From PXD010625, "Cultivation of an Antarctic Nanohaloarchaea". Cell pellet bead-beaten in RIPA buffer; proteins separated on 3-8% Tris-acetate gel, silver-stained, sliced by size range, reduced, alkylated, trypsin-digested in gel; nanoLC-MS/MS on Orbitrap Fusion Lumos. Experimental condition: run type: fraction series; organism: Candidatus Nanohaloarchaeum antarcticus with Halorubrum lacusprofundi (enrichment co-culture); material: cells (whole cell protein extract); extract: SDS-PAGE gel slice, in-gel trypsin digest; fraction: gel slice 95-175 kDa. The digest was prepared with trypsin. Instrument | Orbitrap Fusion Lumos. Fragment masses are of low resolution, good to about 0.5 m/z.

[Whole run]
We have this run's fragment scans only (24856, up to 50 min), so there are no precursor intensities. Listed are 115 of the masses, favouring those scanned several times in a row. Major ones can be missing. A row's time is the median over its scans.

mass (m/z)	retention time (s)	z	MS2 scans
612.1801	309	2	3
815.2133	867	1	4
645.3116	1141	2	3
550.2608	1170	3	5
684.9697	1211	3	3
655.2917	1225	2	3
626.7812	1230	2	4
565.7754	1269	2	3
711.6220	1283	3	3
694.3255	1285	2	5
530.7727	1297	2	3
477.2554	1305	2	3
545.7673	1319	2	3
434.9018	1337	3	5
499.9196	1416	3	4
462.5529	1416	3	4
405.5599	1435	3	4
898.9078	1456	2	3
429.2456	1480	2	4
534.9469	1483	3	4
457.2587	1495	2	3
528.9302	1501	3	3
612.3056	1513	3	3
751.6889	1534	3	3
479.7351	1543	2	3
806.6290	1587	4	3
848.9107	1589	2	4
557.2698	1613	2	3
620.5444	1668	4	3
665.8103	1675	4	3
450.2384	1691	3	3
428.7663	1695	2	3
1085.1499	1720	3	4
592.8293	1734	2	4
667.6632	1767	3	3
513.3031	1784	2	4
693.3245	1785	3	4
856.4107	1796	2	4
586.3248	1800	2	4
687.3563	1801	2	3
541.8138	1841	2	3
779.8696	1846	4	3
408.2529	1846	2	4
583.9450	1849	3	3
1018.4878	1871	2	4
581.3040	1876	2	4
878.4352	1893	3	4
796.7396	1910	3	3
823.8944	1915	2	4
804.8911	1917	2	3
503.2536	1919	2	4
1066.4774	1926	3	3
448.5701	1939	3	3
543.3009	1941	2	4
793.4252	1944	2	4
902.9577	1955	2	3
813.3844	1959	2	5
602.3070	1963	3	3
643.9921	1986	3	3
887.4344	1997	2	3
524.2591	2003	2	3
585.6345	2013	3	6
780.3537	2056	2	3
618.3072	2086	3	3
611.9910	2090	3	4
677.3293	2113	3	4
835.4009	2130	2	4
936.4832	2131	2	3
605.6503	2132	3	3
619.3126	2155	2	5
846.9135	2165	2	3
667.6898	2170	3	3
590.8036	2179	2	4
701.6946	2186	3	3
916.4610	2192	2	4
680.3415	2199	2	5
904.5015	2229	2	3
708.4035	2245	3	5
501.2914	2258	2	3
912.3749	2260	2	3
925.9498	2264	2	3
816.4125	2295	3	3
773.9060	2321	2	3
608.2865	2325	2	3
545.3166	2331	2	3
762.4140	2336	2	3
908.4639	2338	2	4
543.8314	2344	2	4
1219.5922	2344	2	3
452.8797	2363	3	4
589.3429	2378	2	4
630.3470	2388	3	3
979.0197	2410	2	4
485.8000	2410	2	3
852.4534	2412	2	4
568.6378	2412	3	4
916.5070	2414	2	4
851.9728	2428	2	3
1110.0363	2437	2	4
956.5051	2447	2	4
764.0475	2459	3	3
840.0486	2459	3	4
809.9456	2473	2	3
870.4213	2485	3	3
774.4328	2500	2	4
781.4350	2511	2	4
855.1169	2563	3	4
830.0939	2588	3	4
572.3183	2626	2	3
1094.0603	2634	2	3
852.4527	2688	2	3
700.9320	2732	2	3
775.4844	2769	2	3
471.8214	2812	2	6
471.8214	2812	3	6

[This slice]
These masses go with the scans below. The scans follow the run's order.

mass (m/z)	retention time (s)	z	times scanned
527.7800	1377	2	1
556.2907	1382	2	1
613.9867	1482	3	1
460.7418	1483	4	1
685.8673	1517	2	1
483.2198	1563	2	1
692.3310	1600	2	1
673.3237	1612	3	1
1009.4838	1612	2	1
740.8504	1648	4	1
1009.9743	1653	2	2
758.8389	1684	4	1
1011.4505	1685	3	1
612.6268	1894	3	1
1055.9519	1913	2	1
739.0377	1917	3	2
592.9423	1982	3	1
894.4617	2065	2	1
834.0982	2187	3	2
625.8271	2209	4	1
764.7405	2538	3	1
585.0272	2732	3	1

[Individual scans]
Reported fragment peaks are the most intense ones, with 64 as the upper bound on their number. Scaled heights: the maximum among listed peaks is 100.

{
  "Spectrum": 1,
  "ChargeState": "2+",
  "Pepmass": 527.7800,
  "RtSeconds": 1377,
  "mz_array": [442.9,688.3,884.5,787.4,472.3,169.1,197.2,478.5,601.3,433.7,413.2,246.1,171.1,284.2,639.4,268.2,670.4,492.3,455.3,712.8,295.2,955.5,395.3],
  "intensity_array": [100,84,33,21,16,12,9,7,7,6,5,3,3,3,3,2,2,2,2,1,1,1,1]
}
Assignments:
ion	m/z
y2	246.1
y4	472.3
y5	601.3
y6	688.3
y7	787.4
y8	884.5
y8++	442.9
y9	955.5
y9++	478.5
b2	171.1
b3	268.2
y4-NH3	455.3
y6-H2O	670.4
y8-H2O++	433.7
Best match: VAPVSEPEAR
Match probability: 0.99

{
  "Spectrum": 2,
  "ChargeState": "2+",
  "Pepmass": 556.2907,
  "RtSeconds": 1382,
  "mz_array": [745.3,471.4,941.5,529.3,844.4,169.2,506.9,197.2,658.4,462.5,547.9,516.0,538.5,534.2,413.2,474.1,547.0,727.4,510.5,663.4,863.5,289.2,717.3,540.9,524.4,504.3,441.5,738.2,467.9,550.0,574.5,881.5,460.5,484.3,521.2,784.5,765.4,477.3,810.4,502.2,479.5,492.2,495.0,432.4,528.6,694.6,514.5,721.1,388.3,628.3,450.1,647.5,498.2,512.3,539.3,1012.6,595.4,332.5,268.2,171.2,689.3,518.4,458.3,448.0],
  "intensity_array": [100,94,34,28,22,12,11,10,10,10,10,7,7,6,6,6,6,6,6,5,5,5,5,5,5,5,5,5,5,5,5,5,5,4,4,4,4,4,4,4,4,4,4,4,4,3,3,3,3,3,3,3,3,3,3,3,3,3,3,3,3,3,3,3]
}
Compared with scan 1, this peptide measures about 57.02 Da heavier. Shared peaks include that scan's b2 and b3. Shifted by that mass: scan 1's y4 to 529.3, y5 to 658.4, y6 to 745.3, y7 to 844.4, y8 to 941.5.
Assignments:
ion	m/z
y3	432.4
y4	529.3
y5	658.4
y6	745.3
y7	844.4
y8	941.5
y8++	471.4
y9	1012.6
y9++	506.9
b2	171.2
b3	268.2
y4-NH3	512.3
y6-H2O	727.4
y8-H2O++	462.5
Best match: VAPVSEPE(cam)AR
Match probability: 0.70

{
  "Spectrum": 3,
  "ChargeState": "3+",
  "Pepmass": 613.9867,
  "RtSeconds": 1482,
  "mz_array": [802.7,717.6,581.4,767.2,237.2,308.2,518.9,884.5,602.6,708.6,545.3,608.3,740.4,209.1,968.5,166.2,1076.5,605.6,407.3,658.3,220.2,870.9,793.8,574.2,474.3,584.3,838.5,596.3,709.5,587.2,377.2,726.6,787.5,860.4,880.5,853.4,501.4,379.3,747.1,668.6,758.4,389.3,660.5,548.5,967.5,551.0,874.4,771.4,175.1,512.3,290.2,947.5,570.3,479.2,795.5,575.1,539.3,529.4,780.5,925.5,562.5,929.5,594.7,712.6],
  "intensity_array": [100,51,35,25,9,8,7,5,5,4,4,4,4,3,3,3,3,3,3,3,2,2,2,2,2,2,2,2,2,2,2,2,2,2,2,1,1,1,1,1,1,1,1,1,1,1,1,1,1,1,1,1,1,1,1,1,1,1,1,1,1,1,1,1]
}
Assignments:
ion	m/z
y9++	518.9
y14++	767.2
y15++	802.7
y16++	870.9
y16+++	581.4
b2	237.2
b3	308.2
b4	407.3
y13-H2O++	708.6
a2	209.1
y13++ or y7	717.6
parent-H2O+++	608.3
Best match: VHAVPNADRYGAAETIR
Match probability: 0.99

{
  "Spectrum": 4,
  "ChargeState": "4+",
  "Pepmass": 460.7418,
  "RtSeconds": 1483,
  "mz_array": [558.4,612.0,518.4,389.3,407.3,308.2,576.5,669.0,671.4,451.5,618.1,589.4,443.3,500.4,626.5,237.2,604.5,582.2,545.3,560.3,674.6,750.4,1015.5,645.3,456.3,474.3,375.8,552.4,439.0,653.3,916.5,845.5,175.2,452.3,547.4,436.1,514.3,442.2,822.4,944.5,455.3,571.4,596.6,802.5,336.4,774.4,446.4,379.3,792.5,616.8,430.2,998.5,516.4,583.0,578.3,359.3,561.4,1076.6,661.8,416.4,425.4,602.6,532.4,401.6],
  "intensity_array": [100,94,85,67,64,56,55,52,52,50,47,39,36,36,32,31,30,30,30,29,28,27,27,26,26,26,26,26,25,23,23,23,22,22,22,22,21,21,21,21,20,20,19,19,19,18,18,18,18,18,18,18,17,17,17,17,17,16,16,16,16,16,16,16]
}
The same neutral mass as scan 3, in a different charge state and at about the same time. Shared peaks include scan 3's b2, b3, b4 and y15++.
Assignments:
ion	m/z
y1	175.2
y3	389.3
y4	518.4
y5	589.4
y7++	359.3
y10++	576.5
y11++	612.0
y12++	669.0
y15++	802.5
b2	237.2
b3	308.2
b4	407.3
b12++	626.5
b13++	661.8
y5-H2O	571.4
b7-H2O	671.4
parent-H2O++++	456.3
Best match: VHAVPNADRYGAAETIR
Match probability: 0.99

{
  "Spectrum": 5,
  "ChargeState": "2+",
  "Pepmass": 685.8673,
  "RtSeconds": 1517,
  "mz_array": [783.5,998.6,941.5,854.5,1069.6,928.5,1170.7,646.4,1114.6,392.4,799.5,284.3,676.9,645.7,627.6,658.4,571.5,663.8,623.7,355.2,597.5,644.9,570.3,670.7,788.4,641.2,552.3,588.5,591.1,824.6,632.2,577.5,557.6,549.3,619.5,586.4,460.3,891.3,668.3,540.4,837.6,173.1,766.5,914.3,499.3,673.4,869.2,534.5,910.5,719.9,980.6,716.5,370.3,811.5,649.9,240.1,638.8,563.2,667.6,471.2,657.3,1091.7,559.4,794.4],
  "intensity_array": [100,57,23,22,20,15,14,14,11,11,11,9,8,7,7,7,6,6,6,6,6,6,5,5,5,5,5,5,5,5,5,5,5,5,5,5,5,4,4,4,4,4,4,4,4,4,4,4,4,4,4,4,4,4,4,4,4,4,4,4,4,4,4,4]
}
Assignments:
ion	m/z
y4	460.3
y7	783.5
y7++	392.4
y8	854.5
y9	941.5
y9++	471.2
y10	998.6
y11	1069.6
y12	1170.7
b7	588.5
y7-NH3	766.5
y10-H2O	980.6
b3-H2O	284.3
b4-H2O	355.2
b6-H2O	499.3
b7-H2O	570.3
a2	173.1
a8	657.3
parent-H2O++	676.9
Best match: VTTAGSAPPEATIR
Match probability: 0.99

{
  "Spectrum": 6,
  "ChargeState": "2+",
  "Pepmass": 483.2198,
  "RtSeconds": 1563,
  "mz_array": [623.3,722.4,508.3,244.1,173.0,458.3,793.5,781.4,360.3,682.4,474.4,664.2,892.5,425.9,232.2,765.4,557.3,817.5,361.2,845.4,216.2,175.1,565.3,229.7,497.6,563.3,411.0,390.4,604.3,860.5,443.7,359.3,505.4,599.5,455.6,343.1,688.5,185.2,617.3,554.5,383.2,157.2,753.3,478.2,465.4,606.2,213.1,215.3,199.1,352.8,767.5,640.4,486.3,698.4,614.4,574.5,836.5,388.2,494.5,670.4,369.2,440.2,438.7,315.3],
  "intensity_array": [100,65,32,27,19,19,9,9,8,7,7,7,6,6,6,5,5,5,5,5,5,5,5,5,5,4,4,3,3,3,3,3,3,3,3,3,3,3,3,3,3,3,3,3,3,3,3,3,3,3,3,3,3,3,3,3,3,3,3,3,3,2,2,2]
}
Assignments:
ion	m/z
y1	175.1
y2	232.2
y3	361.2
y4	508.3
y5	623.3
y6	722.4
y7	793.5
b2	173.0
b3	244.1
b5	458.3
y1-H2O	157.2
b5-H2O	440.2
a3	216.2
Best match: DGAVDFEGR
Match probability: 0.99

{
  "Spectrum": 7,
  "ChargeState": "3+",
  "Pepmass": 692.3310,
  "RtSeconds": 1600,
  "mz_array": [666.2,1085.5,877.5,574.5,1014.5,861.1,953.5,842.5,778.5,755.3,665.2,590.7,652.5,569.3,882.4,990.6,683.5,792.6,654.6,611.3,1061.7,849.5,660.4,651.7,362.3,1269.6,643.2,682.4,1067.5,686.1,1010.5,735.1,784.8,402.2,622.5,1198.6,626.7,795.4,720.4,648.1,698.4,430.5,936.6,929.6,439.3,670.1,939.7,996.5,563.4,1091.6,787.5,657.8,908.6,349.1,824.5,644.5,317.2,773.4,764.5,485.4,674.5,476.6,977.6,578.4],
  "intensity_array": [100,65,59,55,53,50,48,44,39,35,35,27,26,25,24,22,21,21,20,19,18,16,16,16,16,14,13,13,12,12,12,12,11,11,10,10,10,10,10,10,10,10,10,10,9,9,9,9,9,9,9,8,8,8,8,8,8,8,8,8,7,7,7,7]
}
Assignments:
ion	m/z
y5	569.3
y6	698.4
y7	755.3
y8	842.5
y9	1014.5
y10	1085.5
y11	1198.6
y14++	735.1
b7	778.5
b8	877.5
b8++	439.3
b9	990.6
b10	1061.7
y10-H2O	1067.5
b15-H2O++	773.4
a8	849.5
Best match: LIHENGNVLAD(cam)SGEGYSSR
Match probability: 0.90

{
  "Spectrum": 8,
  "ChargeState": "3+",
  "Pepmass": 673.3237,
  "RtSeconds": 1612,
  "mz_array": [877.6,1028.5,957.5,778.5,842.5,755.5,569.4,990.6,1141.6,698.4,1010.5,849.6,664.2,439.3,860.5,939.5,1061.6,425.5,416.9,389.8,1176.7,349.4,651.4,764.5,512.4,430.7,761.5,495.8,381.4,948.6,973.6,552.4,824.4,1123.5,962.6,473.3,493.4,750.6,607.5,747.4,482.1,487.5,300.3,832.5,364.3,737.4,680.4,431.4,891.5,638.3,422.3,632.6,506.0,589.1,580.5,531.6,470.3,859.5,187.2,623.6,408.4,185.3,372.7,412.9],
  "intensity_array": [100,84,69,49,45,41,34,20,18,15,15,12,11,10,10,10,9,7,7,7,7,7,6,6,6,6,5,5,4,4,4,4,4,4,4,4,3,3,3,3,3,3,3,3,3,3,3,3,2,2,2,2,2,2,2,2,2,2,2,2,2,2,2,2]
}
Relative to scan 7, the neutral mass is about 57.02 Da lighter. Recurring here: scan 7's b8, b8++, b9, b10, y5, y6, y7 and y8. Shifted by that mass: scan 7's y9 to 957.5, y10 to 1028.5, y11 to 1141.6.
Assignments:
ion	m/z
y3	349.4
y4	512.4
y5	569.4
y6	698.4
y7	755.5
y8	842.5
y9	957.5
y10	1028.5
y11	1141.6
b3	364.3
b4	493.4
b5	607.5
b7	778.5
b7++	389.8
b8	877.6
b8++	439.3
b9	990.6
b9++	495.8
b10	1061.6
b10++	531.6
b11	1176.7
b11++	589.1
b12++	632.6
y5-NH3	552.4
y6-H2O	680.4
y7-H2O	737.4
y8-H2O	824.4
y9-H2O	939.5
y10-H2O	1010.5
b7-NH3	761.5
b8-NH3	860.5
b9-NH3	973.6
a8	849.6
Best match: LIHENGNVLADSGEGYSSR
Match probability: 0.99

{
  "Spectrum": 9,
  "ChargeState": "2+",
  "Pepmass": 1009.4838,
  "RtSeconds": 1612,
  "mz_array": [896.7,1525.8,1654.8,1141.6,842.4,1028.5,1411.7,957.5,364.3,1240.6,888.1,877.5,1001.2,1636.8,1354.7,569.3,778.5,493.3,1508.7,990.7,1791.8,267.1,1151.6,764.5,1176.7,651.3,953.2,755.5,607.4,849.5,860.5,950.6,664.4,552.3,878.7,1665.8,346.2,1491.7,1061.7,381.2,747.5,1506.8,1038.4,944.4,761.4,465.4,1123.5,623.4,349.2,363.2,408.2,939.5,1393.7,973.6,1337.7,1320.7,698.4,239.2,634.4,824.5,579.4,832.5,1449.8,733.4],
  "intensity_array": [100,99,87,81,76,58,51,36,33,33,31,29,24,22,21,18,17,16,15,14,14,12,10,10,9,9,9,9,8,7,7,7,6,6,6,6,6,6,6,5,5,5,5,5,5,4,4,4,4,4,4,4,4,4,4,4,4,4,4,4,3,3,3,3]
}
Same neutral mass as scan 8, in a different charge state and at about the same time. The peaks in common include scan 8's y3, y5, y6, y7, y8, y9, y10 and y11.
Assignments:
ion	m/z
y3	349.2
y5	569.3
y6	698.4
y7	755.5
y8	842.4
y9	957.5
y10	1028.5
y11	1141.6
y12	1240.6
y13	1354.7
y14	1411.7
y15	1525.8
y16	1654.8
y17	1791.8
y17++	896.7
y18++	953.2
b3	364.3
b4	493.3
b5	607.4
b6	664.4
b7	778.5
b8	877.5
b9	990.7
b10	1061.7
b11	1176.7
b13	1320.7
b14	1449.8
b15	1506.8
y5-NH3	552.3
y8-H2O	824.5
y9-H2O	939.5
y11-H2O	1123.5
y13-NH3	1337.7
y14-H2O	1393.7
y15-NH3	1508.7
y16-H2O	1636.8
b3-H2O	346.2
b7-NH3	761.4
b8-NH3	860.5
b9-NH3	973.6
a4	465.4
a5	579.4
a8	849.5
b8 isotope	878.7
Best match: LIHENGNVLADSGEGYSSR
Match probability: 0.99

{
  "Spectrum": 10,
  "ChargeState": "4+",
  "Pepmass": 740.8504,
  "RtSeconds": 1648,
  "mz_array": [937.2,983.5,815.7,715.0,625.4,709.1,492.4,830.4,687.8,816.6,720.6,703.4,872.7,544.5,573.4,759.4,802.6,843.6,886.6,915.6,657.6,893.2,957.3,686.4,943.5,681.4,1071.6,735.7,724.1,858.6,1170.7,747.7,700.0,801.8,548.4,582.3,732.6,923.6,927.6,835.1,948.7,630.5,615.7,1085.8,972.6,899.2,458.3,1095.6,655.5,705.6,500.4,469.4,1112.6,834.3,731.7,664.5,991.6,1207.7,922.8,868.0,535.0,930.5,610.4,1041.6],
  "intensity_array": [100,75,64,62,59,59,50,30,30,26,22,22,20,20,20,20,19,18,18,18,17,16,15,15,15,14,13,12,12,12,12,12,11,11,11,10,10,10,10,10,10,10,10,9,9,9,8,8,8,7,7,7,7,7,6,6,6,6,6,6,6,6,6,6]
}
Assignments:
ion	m/z
y3	492.4
y8	991.6
b4	500.4
b7	759.4
b8	830.4
b9	943.5
b10	1071.6
b11	1170.7
b14++	747.7
b16++	872.7
b16+++	582.3
b17++	937.2
b17+++	625.4
b20++	1085.8
Best match: RLDDGSDAIQVHEGHLEPAEIDAE(cam)MR
Match probability: 0.25
Next best: RLDDGSDAIQVHEGHLEPAEIDAEM(cam)R - 0.20; RLDDGSDAIQVHEGHLEPAEID(cam)AEMR - 0.20; RLDDGSDAIQVHEGHLEPAE(cam)IDAEMR - 0.10
Localization is not certain.

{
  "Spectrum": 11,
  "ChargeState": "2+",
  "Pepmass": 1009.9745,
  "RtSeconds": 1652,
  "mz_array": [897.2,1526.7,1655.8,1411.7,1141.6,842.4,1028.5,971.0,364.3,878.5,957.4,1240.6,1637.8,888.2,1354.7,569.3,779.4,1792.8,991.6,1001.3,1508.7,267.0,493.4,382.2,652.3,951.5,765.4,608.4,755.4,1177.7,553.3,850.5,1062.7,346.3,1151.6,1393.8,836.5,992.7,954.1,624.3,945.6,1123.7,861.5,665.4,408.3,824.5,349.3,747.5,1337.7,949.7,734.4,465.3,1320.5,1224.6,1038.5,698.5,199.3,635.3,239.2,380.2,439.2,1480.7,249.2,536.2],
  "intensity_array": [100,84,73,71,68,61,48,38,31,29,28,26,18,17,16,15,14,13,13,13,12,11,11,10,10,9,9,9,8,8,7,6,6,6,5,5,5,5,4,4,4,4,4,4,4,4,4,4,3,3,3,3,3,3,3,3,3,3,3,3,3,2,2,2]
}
Compared with scan 9, this peptide measures about 0.98 Da heavier. Shared peaks include scan 9's y8, y9, y10, y11, y12, y13, y14 and y17++.
Assignments:
ion	m/z
y3	349.3
y5	569.3
y6	698.5
y7	755.4
y8	842.4
y9	957.4
y10	1028.5
y11	1141.6
y12	1240.6
y13	1354.7
y14	1411.7
y15	1526.7
y16	1655.8
y17	1792.8
y17++	897.2
b3	364.3
b4	493.4
b5	608.4
b6	665.4
b7	779.4
b8	878.5
b9	991.6
b10	1062.7
b11	1177.7
y8-H2O	824.5
y11-H2O	1123.7
y13-NH3	1337.7
y14-H2O	1393.8
y15-H2O	1508.7
y16-H2O	1637.8
y17-H2O++	888.2
b3-H2O	346.3
b8-NH3	861.5
b13-H2O++	652.3
a2	199.3
a4	465.3
a8	850.5
parent-H2O++	1001.3
b9 isotope	992.7
Best match: LIHEN(deam)GNVLADSGEGYSSR
Match probability: 0.99

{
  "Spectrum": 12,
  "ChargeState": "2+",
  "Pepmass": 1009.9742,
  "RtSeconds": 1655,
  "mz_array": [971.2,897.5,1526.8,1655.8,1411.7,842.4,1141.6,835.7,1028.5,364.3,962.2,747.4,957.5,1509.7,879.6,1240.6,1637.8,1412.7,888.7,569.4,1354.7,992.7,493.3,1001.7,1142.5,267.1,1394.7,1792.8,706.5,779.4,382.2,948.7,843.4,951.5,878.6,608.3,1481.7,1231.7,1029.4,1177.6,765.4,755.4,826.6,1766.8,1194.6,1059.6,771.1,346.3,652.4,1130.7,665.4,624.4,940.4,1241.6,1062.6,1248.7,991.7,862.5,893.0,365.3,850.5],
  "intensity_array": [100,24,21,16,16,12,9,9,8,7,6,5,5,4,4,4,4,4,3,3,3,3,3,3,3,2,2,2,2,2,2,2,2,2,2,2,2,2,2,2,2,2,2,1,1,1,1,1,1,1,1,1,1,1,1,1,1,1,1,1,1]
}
The same precursor as scan 11 and at about the same time. Recurring here: that scan's y10, y11, y12, y13, y14, y15, y16 and y17.
Assignments:
ion	m/z
y5	569.4
y7	755.4
y8	842.4
y9	957.5
y10	1028.5
y11	1141.6
y12	1240.6
y13	1354.7
y14	1411.7
y14++	706.5
y15	1526.8
y16	1655.8
y17	1792.8
b3	364.3
b4	493.3
b5	608.3
b6	665.4
b7	779.4
b10	1062.6
b11	1177.6
b17++	879.6
y14-NH3	1394.7
y15-NH3	1509.7
y16-H2O	1637.8
b3-H2O	346.3
b3 isotope	365.3
y8 isotope	843.4
y10 isotope	1029.4
y11 isotope	1142.5
y12 isotope	1241.6
y14 isotope	1412.7
Best match: LIHEN(deam)GNVLADSGEGYSSR
Match probability: 0.99

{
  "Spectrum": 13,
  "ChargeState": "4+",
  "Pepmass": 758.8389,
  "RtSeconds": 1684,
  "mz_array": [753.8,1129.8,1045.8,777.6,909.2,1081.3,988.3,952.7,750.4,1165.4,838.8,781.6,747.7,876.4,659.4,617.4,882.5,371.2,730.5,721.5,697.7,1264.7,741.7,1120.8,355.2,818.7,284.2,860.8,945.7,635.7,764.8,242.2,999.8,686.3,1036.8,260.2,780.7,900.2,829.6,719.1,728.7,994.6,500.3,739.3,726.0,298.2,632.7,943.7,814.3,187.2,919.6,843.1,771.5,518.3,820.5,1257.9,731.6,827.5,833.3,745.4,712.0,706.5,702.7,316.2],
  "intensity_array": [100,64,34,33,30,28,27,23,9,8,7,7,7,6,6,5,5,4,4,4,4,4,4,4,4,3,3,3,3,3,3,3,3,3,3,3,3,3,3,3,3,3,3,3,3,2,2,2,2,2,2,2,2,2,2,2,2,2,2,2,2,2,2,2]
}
Assignments:
ion	m/z
y5	617.4
y6	730.5
y10	1264.7
y15++	909.2
y16++	952.7
y17++	988.3
y18++	1045.8
y19++	1081.3
y20++	1129.8
y20+++	753.8
y21++	1165.4
b3	260.2
b5	518.3
b17++	827.5
b3-H2O	242.2
b4-H2O	371.2
b5-H2O	500.3
b7-H2O	686.3
y6 isotope	731.6
Best match: DGSEEGEAPADASPSRPDFEEEIGKQER
Match probability: 0.99

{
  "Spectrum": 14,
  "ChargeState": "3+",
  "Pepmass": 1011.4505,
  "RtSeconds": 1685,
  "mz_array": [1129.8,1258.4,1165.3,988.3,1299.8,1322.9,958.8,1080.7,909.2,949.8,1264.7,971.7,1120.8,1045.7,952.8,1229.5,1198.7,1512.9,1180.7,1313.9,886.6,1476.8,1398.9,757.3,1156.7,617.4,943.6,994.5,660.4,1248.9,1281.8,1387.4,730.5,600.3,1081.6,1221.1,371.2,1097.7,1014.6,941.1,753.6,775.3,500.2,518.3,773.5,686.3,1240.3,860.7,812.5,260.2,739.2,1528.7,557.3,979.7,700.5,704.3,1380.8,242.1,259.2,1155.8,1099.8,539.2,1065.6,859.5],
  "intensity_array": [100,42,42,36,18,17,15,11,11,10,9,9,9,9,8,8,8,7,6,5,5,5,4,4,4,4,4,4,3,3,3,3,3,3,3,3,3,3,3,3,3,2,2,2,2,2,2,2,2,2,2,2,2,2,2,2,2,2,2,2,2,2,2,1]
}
The same neutral mass as scan 13, at another charge and at about the same time. Recurring here: that scan's y10, y15++, y16++, y17++, y18++, y20++, y20+++ and y21++.
Assignments:
ion	m/z
y5	617.4
y6	730.5
y7	859.5
y10	1264.7
y12	1476.8
y14++	860.7
y15++	909.2
y16++	952.8
y17++	988.3
y18++	1045.7
y20++	1129.8
y20+++	753.6
y21++	1165.3
y23++	1258.4
y24++	1322.9
y25++	1387.4
b3	260.2
b5	518.3
b8	775.3
b19++	958.8
y8-NH3	971.7
y20-H2O++	1120.8
b4-H2O	371.2
b5-H2O	500.2
b7-H2O	686.3
b8-H2O	757.3
b13-H2O	1198.7
b19-H2O++	949.8
Best match: DGSEEGEAPADASPSRPDFEEEIGKQER
Match probability: 0.99

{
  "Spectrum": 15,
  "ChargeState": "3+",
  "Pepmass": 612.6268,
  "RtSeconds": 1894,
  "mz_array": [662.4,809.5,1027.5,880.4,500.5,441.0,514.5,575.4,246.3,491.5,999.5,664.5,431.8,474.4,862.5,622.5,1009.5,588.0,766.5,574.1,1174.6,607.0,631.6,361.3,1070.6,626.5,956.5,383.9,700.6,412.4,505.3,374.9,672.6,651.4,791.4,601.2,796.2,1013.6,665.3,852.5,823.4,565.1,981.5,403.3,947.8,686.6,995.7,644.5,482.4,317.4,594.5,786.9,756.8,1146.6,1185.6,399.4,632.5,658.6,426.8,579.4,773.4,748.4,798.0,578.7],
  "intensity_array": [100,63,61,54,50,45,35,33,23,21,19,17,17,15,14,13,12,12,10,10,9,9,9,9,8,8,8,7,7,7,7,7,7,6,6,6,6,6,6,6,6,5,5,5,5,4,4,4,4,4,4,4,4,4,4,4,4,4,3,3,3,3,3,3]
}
Assignments:
ion	m/z
y2	246.3
y3	361.3
y4	474.4
y5	575.4
y6	662.4
y7	809.5
y8	956.5
y9	1013.6
y10	1070.6
y11	1185.6
b3	399.4
b5	651.4
b6	766.5
b6++	383.9
b7	823.4
b7++	412.4
b8	880.4
b8++	441.0
b9	1027.5
b9++	514.5
b10	1174.6
b10++	588.0
b11++	631.6
y6-H2O	644.5
y7-H2O	791.4
b6-H2O	748.4
b8-H2O	862.5
b8-H2O++	431.8
b9-H2O	1009.5
b9-H2O++	505.3
b11-H2O++	622.5
a9	999.5
parent-H2O+++	607.0
Best match: ELRHDDGGFFSTLDAR
Match probability: 0.99

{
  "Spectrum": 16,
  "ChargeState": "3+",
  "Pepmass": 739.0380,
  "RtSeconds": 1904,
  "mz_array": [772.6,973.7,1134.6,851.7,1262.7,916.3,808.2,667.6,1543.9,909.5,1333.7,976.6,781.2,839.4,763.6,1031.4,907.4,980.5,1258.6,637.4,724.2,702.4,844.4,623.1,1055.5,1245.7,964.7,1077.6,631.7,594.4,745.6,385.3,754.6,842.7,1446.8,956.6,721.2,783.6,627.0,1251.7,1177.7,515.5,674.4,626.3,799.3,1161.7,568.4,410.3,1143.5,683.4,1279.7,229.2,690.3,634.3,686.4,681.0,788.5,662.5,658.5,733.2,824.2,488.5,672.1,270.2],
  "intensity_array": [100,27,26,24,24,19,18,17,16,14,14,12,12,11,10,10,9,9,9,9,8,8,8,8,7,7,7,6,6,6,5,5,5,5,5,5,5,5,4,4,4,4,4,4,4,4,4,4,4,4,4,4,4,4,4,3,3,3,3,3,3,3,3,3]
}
Assignments:
ion	m/z
y9	1077.6
y10	1134.6
y11	1262.7
y12	1333.7
y12++	667.6
y13	1446.8
y13++	724.2
y14	1543.9
y14++	772.6
y15++	808.2
y16++	851.7
y17++	916.3
y18++	973.7
b3	270.2
b4	385.3
y14-H2O++	763.6
y17-H2O++ or y17-NH3++	907.4
parent-H2O+++	733.2
Best match: GVLDESAPLAQGSHSDSILYR
Match probability: 0.99

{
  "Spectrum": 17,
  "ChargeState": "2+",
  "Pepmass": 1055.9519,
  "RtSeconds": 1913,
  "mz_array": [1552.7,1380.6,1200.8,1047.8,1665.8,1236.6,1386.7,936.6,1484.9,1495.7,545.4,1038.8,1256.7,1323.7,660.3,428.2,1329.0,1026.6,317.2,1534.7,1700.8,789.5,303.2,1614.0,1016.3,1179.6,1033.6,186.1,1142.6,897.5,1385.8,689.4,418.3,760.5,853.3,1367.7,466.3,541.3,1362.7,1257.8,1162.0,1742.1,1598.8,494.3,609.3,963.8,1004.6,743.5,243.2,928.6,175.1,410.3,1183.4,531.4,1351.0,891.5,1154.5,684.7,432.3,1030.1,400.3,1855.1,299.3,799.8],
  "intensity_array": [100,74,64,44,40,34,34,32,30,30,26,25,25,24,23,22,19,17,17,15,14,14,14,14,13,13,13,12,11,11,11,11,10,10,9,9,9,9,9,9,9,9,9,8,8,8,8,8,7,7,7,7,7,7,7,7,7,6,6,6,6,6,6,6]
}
Assignments:
ion	m/z
y1	175.1
y2	303.2
y3	432.3
y4	545.4
y5	660.3
y6	789.5
y7	936.6
y9	1179.6
y10	1236.6
y11	1323.7
y12	1380.6
y13	1495.7
y14	1552.7
y15	1665.8
y16++	897.5
y8-H2O	1033.6
y12-H2O	1362.7
y14-H2O	1534.7
b2-H2O	243.2
b4-H2O	428.2
b5-H2O	541.3
a4	418.3
a5	531.4
a8	760.5
Best match: EMGQLGDGSGQDFEDLEQR
Match probability: 0.99

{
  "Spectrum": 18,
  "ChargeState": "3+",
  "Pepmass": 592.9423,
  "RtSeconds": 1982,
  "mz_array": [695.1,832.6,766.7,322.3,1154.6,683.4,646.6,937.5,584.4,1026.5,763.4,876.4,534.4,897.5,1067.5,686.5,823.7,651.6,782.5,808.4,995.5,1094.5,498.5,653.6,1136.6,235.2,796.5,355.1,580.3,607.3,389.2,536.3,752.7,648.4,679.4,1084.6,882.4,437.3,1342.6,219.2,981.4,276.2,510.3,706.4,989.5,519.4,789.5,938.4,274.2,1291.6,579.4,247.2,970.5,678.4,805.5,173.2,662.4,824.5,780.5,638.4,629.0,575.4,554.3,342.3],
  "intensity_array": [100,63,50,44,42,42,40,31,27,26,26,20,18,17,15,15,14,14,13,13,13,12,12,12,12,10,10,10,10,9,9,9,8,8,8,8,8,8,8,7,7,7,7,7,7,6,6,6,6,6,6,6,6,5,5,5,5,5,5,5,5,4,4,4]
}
Assignments:
ion	m/z
y2	322.3
y3	437.3
y3++	219.2
y4	584.4
y5	683.4
y5++	342.3
y6	782.5
y7	897.5
y8	1026.5
y9	1154.6
y10	1291.6
y10++	646.6
y11++	695.1
y12++	752.7
y13++	832.6
b2	274.2
b3	389.2
b8	995.5
b8++	498.5
b9	1094.5
y9-H2O	1136.6
y13-H2O++	823.7
Best match: IC(cam)DPHQEDVVFDFR
Match probability: 0.90

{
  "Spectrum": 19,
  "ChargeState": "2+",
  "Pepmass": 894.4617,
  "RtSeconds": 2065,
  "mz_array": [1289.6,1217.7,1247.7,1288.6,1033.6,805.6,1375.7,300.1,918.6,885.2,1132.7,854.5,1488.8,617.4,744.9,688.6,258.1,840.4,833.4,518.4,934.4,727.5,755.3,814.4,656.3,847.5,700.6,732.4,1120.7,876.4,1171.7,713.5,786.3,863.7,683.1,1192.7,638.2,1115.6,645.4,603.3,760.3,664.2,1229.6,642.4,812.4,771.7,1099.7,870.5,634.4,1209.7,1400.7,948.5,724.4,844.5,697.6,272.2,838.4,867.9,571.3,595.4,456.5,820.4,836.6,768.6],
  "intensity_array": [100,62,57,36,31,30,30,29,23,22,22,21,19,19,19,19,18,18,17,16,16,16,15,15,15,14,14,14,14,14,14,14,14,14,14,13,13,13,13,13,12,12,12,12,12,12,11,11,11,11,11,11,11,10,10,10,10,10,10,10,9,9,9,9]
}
Assignments:
ion	m/z
y6	518.4
y7	617.4
y8	732.4
y9	847.5
y10	918.6
y11	1033.6
y12	1132.7
y13	1247.7
y14	1375.7
y14++	688.6
y15	1488.8
y15++	744.9
b2	300.1
b5	656.3
b7	870.5
b10	1171.7
y12-NH3	1115.6
a2	272.2
a6	727.5
a13	1400.7
Best match: LWLKDVDADDVGTVGGK
Match probability: 0.99

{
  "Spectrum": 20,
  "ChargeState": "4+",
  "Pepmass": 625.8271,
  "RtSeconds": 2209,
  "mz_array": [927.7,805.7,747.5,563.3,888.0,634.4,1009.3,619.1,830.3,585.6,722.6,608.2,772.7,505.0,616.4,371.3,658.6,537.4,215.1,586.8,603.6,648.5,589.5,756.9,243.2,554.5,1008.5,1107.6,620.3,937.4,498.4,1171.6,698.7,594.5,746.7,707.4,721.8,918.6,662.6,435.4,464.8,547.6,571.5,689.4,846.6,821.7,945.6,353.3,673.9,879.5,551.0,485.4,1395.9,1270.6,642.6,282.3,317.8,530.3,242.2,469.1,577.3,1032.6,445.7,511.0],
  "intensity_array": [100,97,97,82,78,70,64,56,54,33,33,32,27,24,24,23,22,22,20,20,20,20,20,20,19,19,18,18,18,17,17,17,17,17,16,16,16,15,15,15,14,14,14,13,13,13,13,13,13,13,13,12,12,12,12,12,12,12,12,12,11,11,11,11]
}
Assignments:
ion	m/z
y4	563.3
y4++	282.3
y5	634.4
y5++	317.8
y6	747.5
y7	846.6
y9	1032.6
y13++	756.9
y14++	805.7
y16++	927.7
y16+++	619.1
y17++	1009.3
b2	243.2
b3	371.3
y5-H2O	616.4
b3-H2O	353.3
b9-H2O	1107.6
a2	215.1
Best match: IEQLYPFPHDDLDAVLAPYRK
Match probability: 0.99

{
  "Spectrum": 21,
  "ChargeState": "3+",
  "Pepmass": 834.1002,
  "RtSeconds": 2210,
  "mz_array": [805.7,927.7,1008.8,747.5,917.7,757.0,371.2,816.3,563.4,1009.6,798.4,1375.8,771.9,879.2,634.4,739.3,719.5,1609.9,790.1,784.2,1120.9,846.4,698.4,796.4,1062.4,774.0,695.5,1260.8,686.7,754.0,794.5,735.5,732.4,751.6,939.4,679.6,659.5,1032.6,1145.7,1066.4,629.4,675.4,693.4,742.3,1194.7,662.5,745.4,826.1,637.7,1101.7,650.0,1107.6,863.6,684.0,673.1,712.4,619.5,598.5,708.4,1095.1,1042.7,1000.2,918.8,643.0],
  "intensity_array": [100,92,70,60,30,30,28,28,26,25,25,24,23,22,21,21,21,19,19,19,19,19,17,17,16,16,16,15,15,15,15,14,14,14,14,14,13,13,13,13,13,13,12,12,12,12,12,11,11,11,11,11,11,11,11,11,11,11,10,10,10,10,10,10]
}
Same neutral mass as scan 20, in a different charge state and at about the same time. The peaks in common include scan 20's y4, y5, y6, y7, y9, y13++, y14++ and y16++.
Assignments:
ion	m/z
y4	563.4
y5	634.4
y6	747.5
y7	846.4
y8	917.7
y9	1032.6
y10	1145.7
y11	1260.8
y12	1375.8
y13++	757.0
y14	1609.9
y14++	805.7
y15++	879.2
y16++	927.7
y17++	1008.8
b3	371.2
y12-H2O++	679.6
b5-H2O	629.4
b9-H2O	1107.6
a7	863.6
y8 isotope	918.8
Best match: IEQLYPFPHDDLDAVLAPYRK
Match probability: 0.99

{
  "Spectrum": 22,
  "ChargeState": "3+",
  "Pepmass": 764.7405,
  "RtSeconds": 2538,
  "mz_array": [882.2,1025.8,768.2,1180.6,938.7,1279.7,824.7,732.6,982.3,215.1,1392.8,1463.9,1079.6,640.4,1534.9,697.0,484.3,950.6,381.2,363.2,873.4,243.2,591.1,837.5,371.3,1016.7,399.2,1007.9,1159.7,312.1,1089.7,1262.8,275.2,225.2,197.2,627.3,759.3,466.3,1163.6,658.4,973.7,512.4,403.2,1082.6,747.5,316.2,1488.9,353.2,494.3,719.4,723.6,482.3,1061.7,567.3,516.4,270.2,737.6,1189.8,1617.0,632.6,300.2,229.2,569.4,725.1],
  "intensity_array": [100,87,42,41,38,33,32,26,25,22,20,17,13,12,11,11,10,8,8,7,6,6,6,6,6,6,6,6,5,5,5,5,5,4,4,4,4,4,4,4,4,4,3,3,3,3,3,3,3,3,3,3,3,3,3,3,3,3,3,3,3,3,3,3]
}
Assignments:
ion	m/z
y3	275.2
y5	567.3
y7	837.5
y8	950.6
y9	1079.6
y10	1180.6
y10++	591.1
y11	1279.7
y11++	640.4
y12	1392.8
y12++	697.0
y13	1463.9
y13++	732.6
y14	1534.9
y14++	768.2
y15++	824.7
y16++	882.2
y17++	938.7
y18++	982.3
y19++	1025.8
b2	243.2
y10-NH3	1163.6
y19-H2O++	1016.7
b2-H2O	225.2
b4-H2O	399.2
b6-H2O	627.3
a2	215.1
Best match: ELSSIDLAALVTELNRYEGAK
Match probability: 0.99

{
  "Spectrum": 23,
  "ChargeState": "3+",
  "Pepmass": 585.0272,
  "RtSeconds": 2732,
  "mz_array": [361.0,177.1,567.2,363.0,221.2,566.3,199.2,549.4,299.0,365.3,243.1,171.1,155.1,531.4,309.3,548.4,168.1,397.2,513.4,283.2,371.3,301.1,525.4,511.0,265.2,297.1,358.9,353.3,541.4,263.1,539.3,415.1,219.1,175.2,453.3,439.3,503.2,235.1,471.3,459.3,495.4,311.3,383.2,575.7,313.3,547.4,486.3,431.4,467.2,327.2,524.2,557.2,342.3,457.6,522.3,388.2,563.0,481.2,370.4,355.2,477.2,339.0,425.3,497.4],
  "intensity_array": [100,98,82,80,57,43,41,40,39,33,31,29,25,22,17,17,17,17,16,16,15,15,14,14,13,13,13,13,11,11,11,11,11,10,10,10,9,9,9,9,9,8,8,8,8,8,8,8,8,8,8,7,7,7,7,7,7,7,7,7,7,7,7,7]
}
Assignments: none made
Best match: no peptide assigned

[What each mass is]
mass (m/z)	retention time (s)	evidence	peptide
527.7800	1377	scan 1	VAPVSEPEAR
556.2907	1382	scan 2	VAPVSEPE(cam)AR (uncertain)
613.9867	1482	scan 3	VHAVPNADRYGAAETIR
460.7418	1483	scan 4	VHAVPNADRYGAAETIR
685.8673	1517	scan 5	VTTAGSAPPEATIR
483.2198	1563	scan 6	DGAVDFEGR
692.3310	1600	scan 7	LIHENGNVLAD(cam)SGEGYSSR
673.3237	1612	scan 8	LIHENGNVLADSGEGYSSR
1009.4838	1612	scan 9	LIHENGNVLADSGEGYSSR
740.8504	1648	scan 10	RLDDGSDAIQVHEGHLEPAEIDAE(cam)MR (only a guess)
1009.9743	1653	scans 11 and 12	LIHEN(deam)GNVLADSGEGYSSR
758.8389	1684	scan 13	DGSEEGEAPADASPSRPDFEEEIGKQER
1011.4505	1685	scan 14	DGSEEGEAPADASPSRPDFEEEIGKQER
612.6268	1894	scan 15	ELRHDDGGFFSTLDAR
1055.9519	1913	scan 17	EMGQLGDGSGQDFEDLEQR
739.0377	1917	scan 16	GVLDESAPLAQGSHSDSILYR
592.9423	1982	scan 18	IC(cam)DPHQEDVVFDFR
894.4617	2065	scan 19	LWLKDVDADDVGTVGGK
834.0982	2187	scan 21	IEQLYPFPHDDLDAVLAPYRK
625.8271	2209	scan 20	IEQLYPFPHDDLDAVLAPYRK
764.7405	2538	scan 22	ELSSIDLAALVTELNRYEGAK
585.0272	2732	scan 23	unknown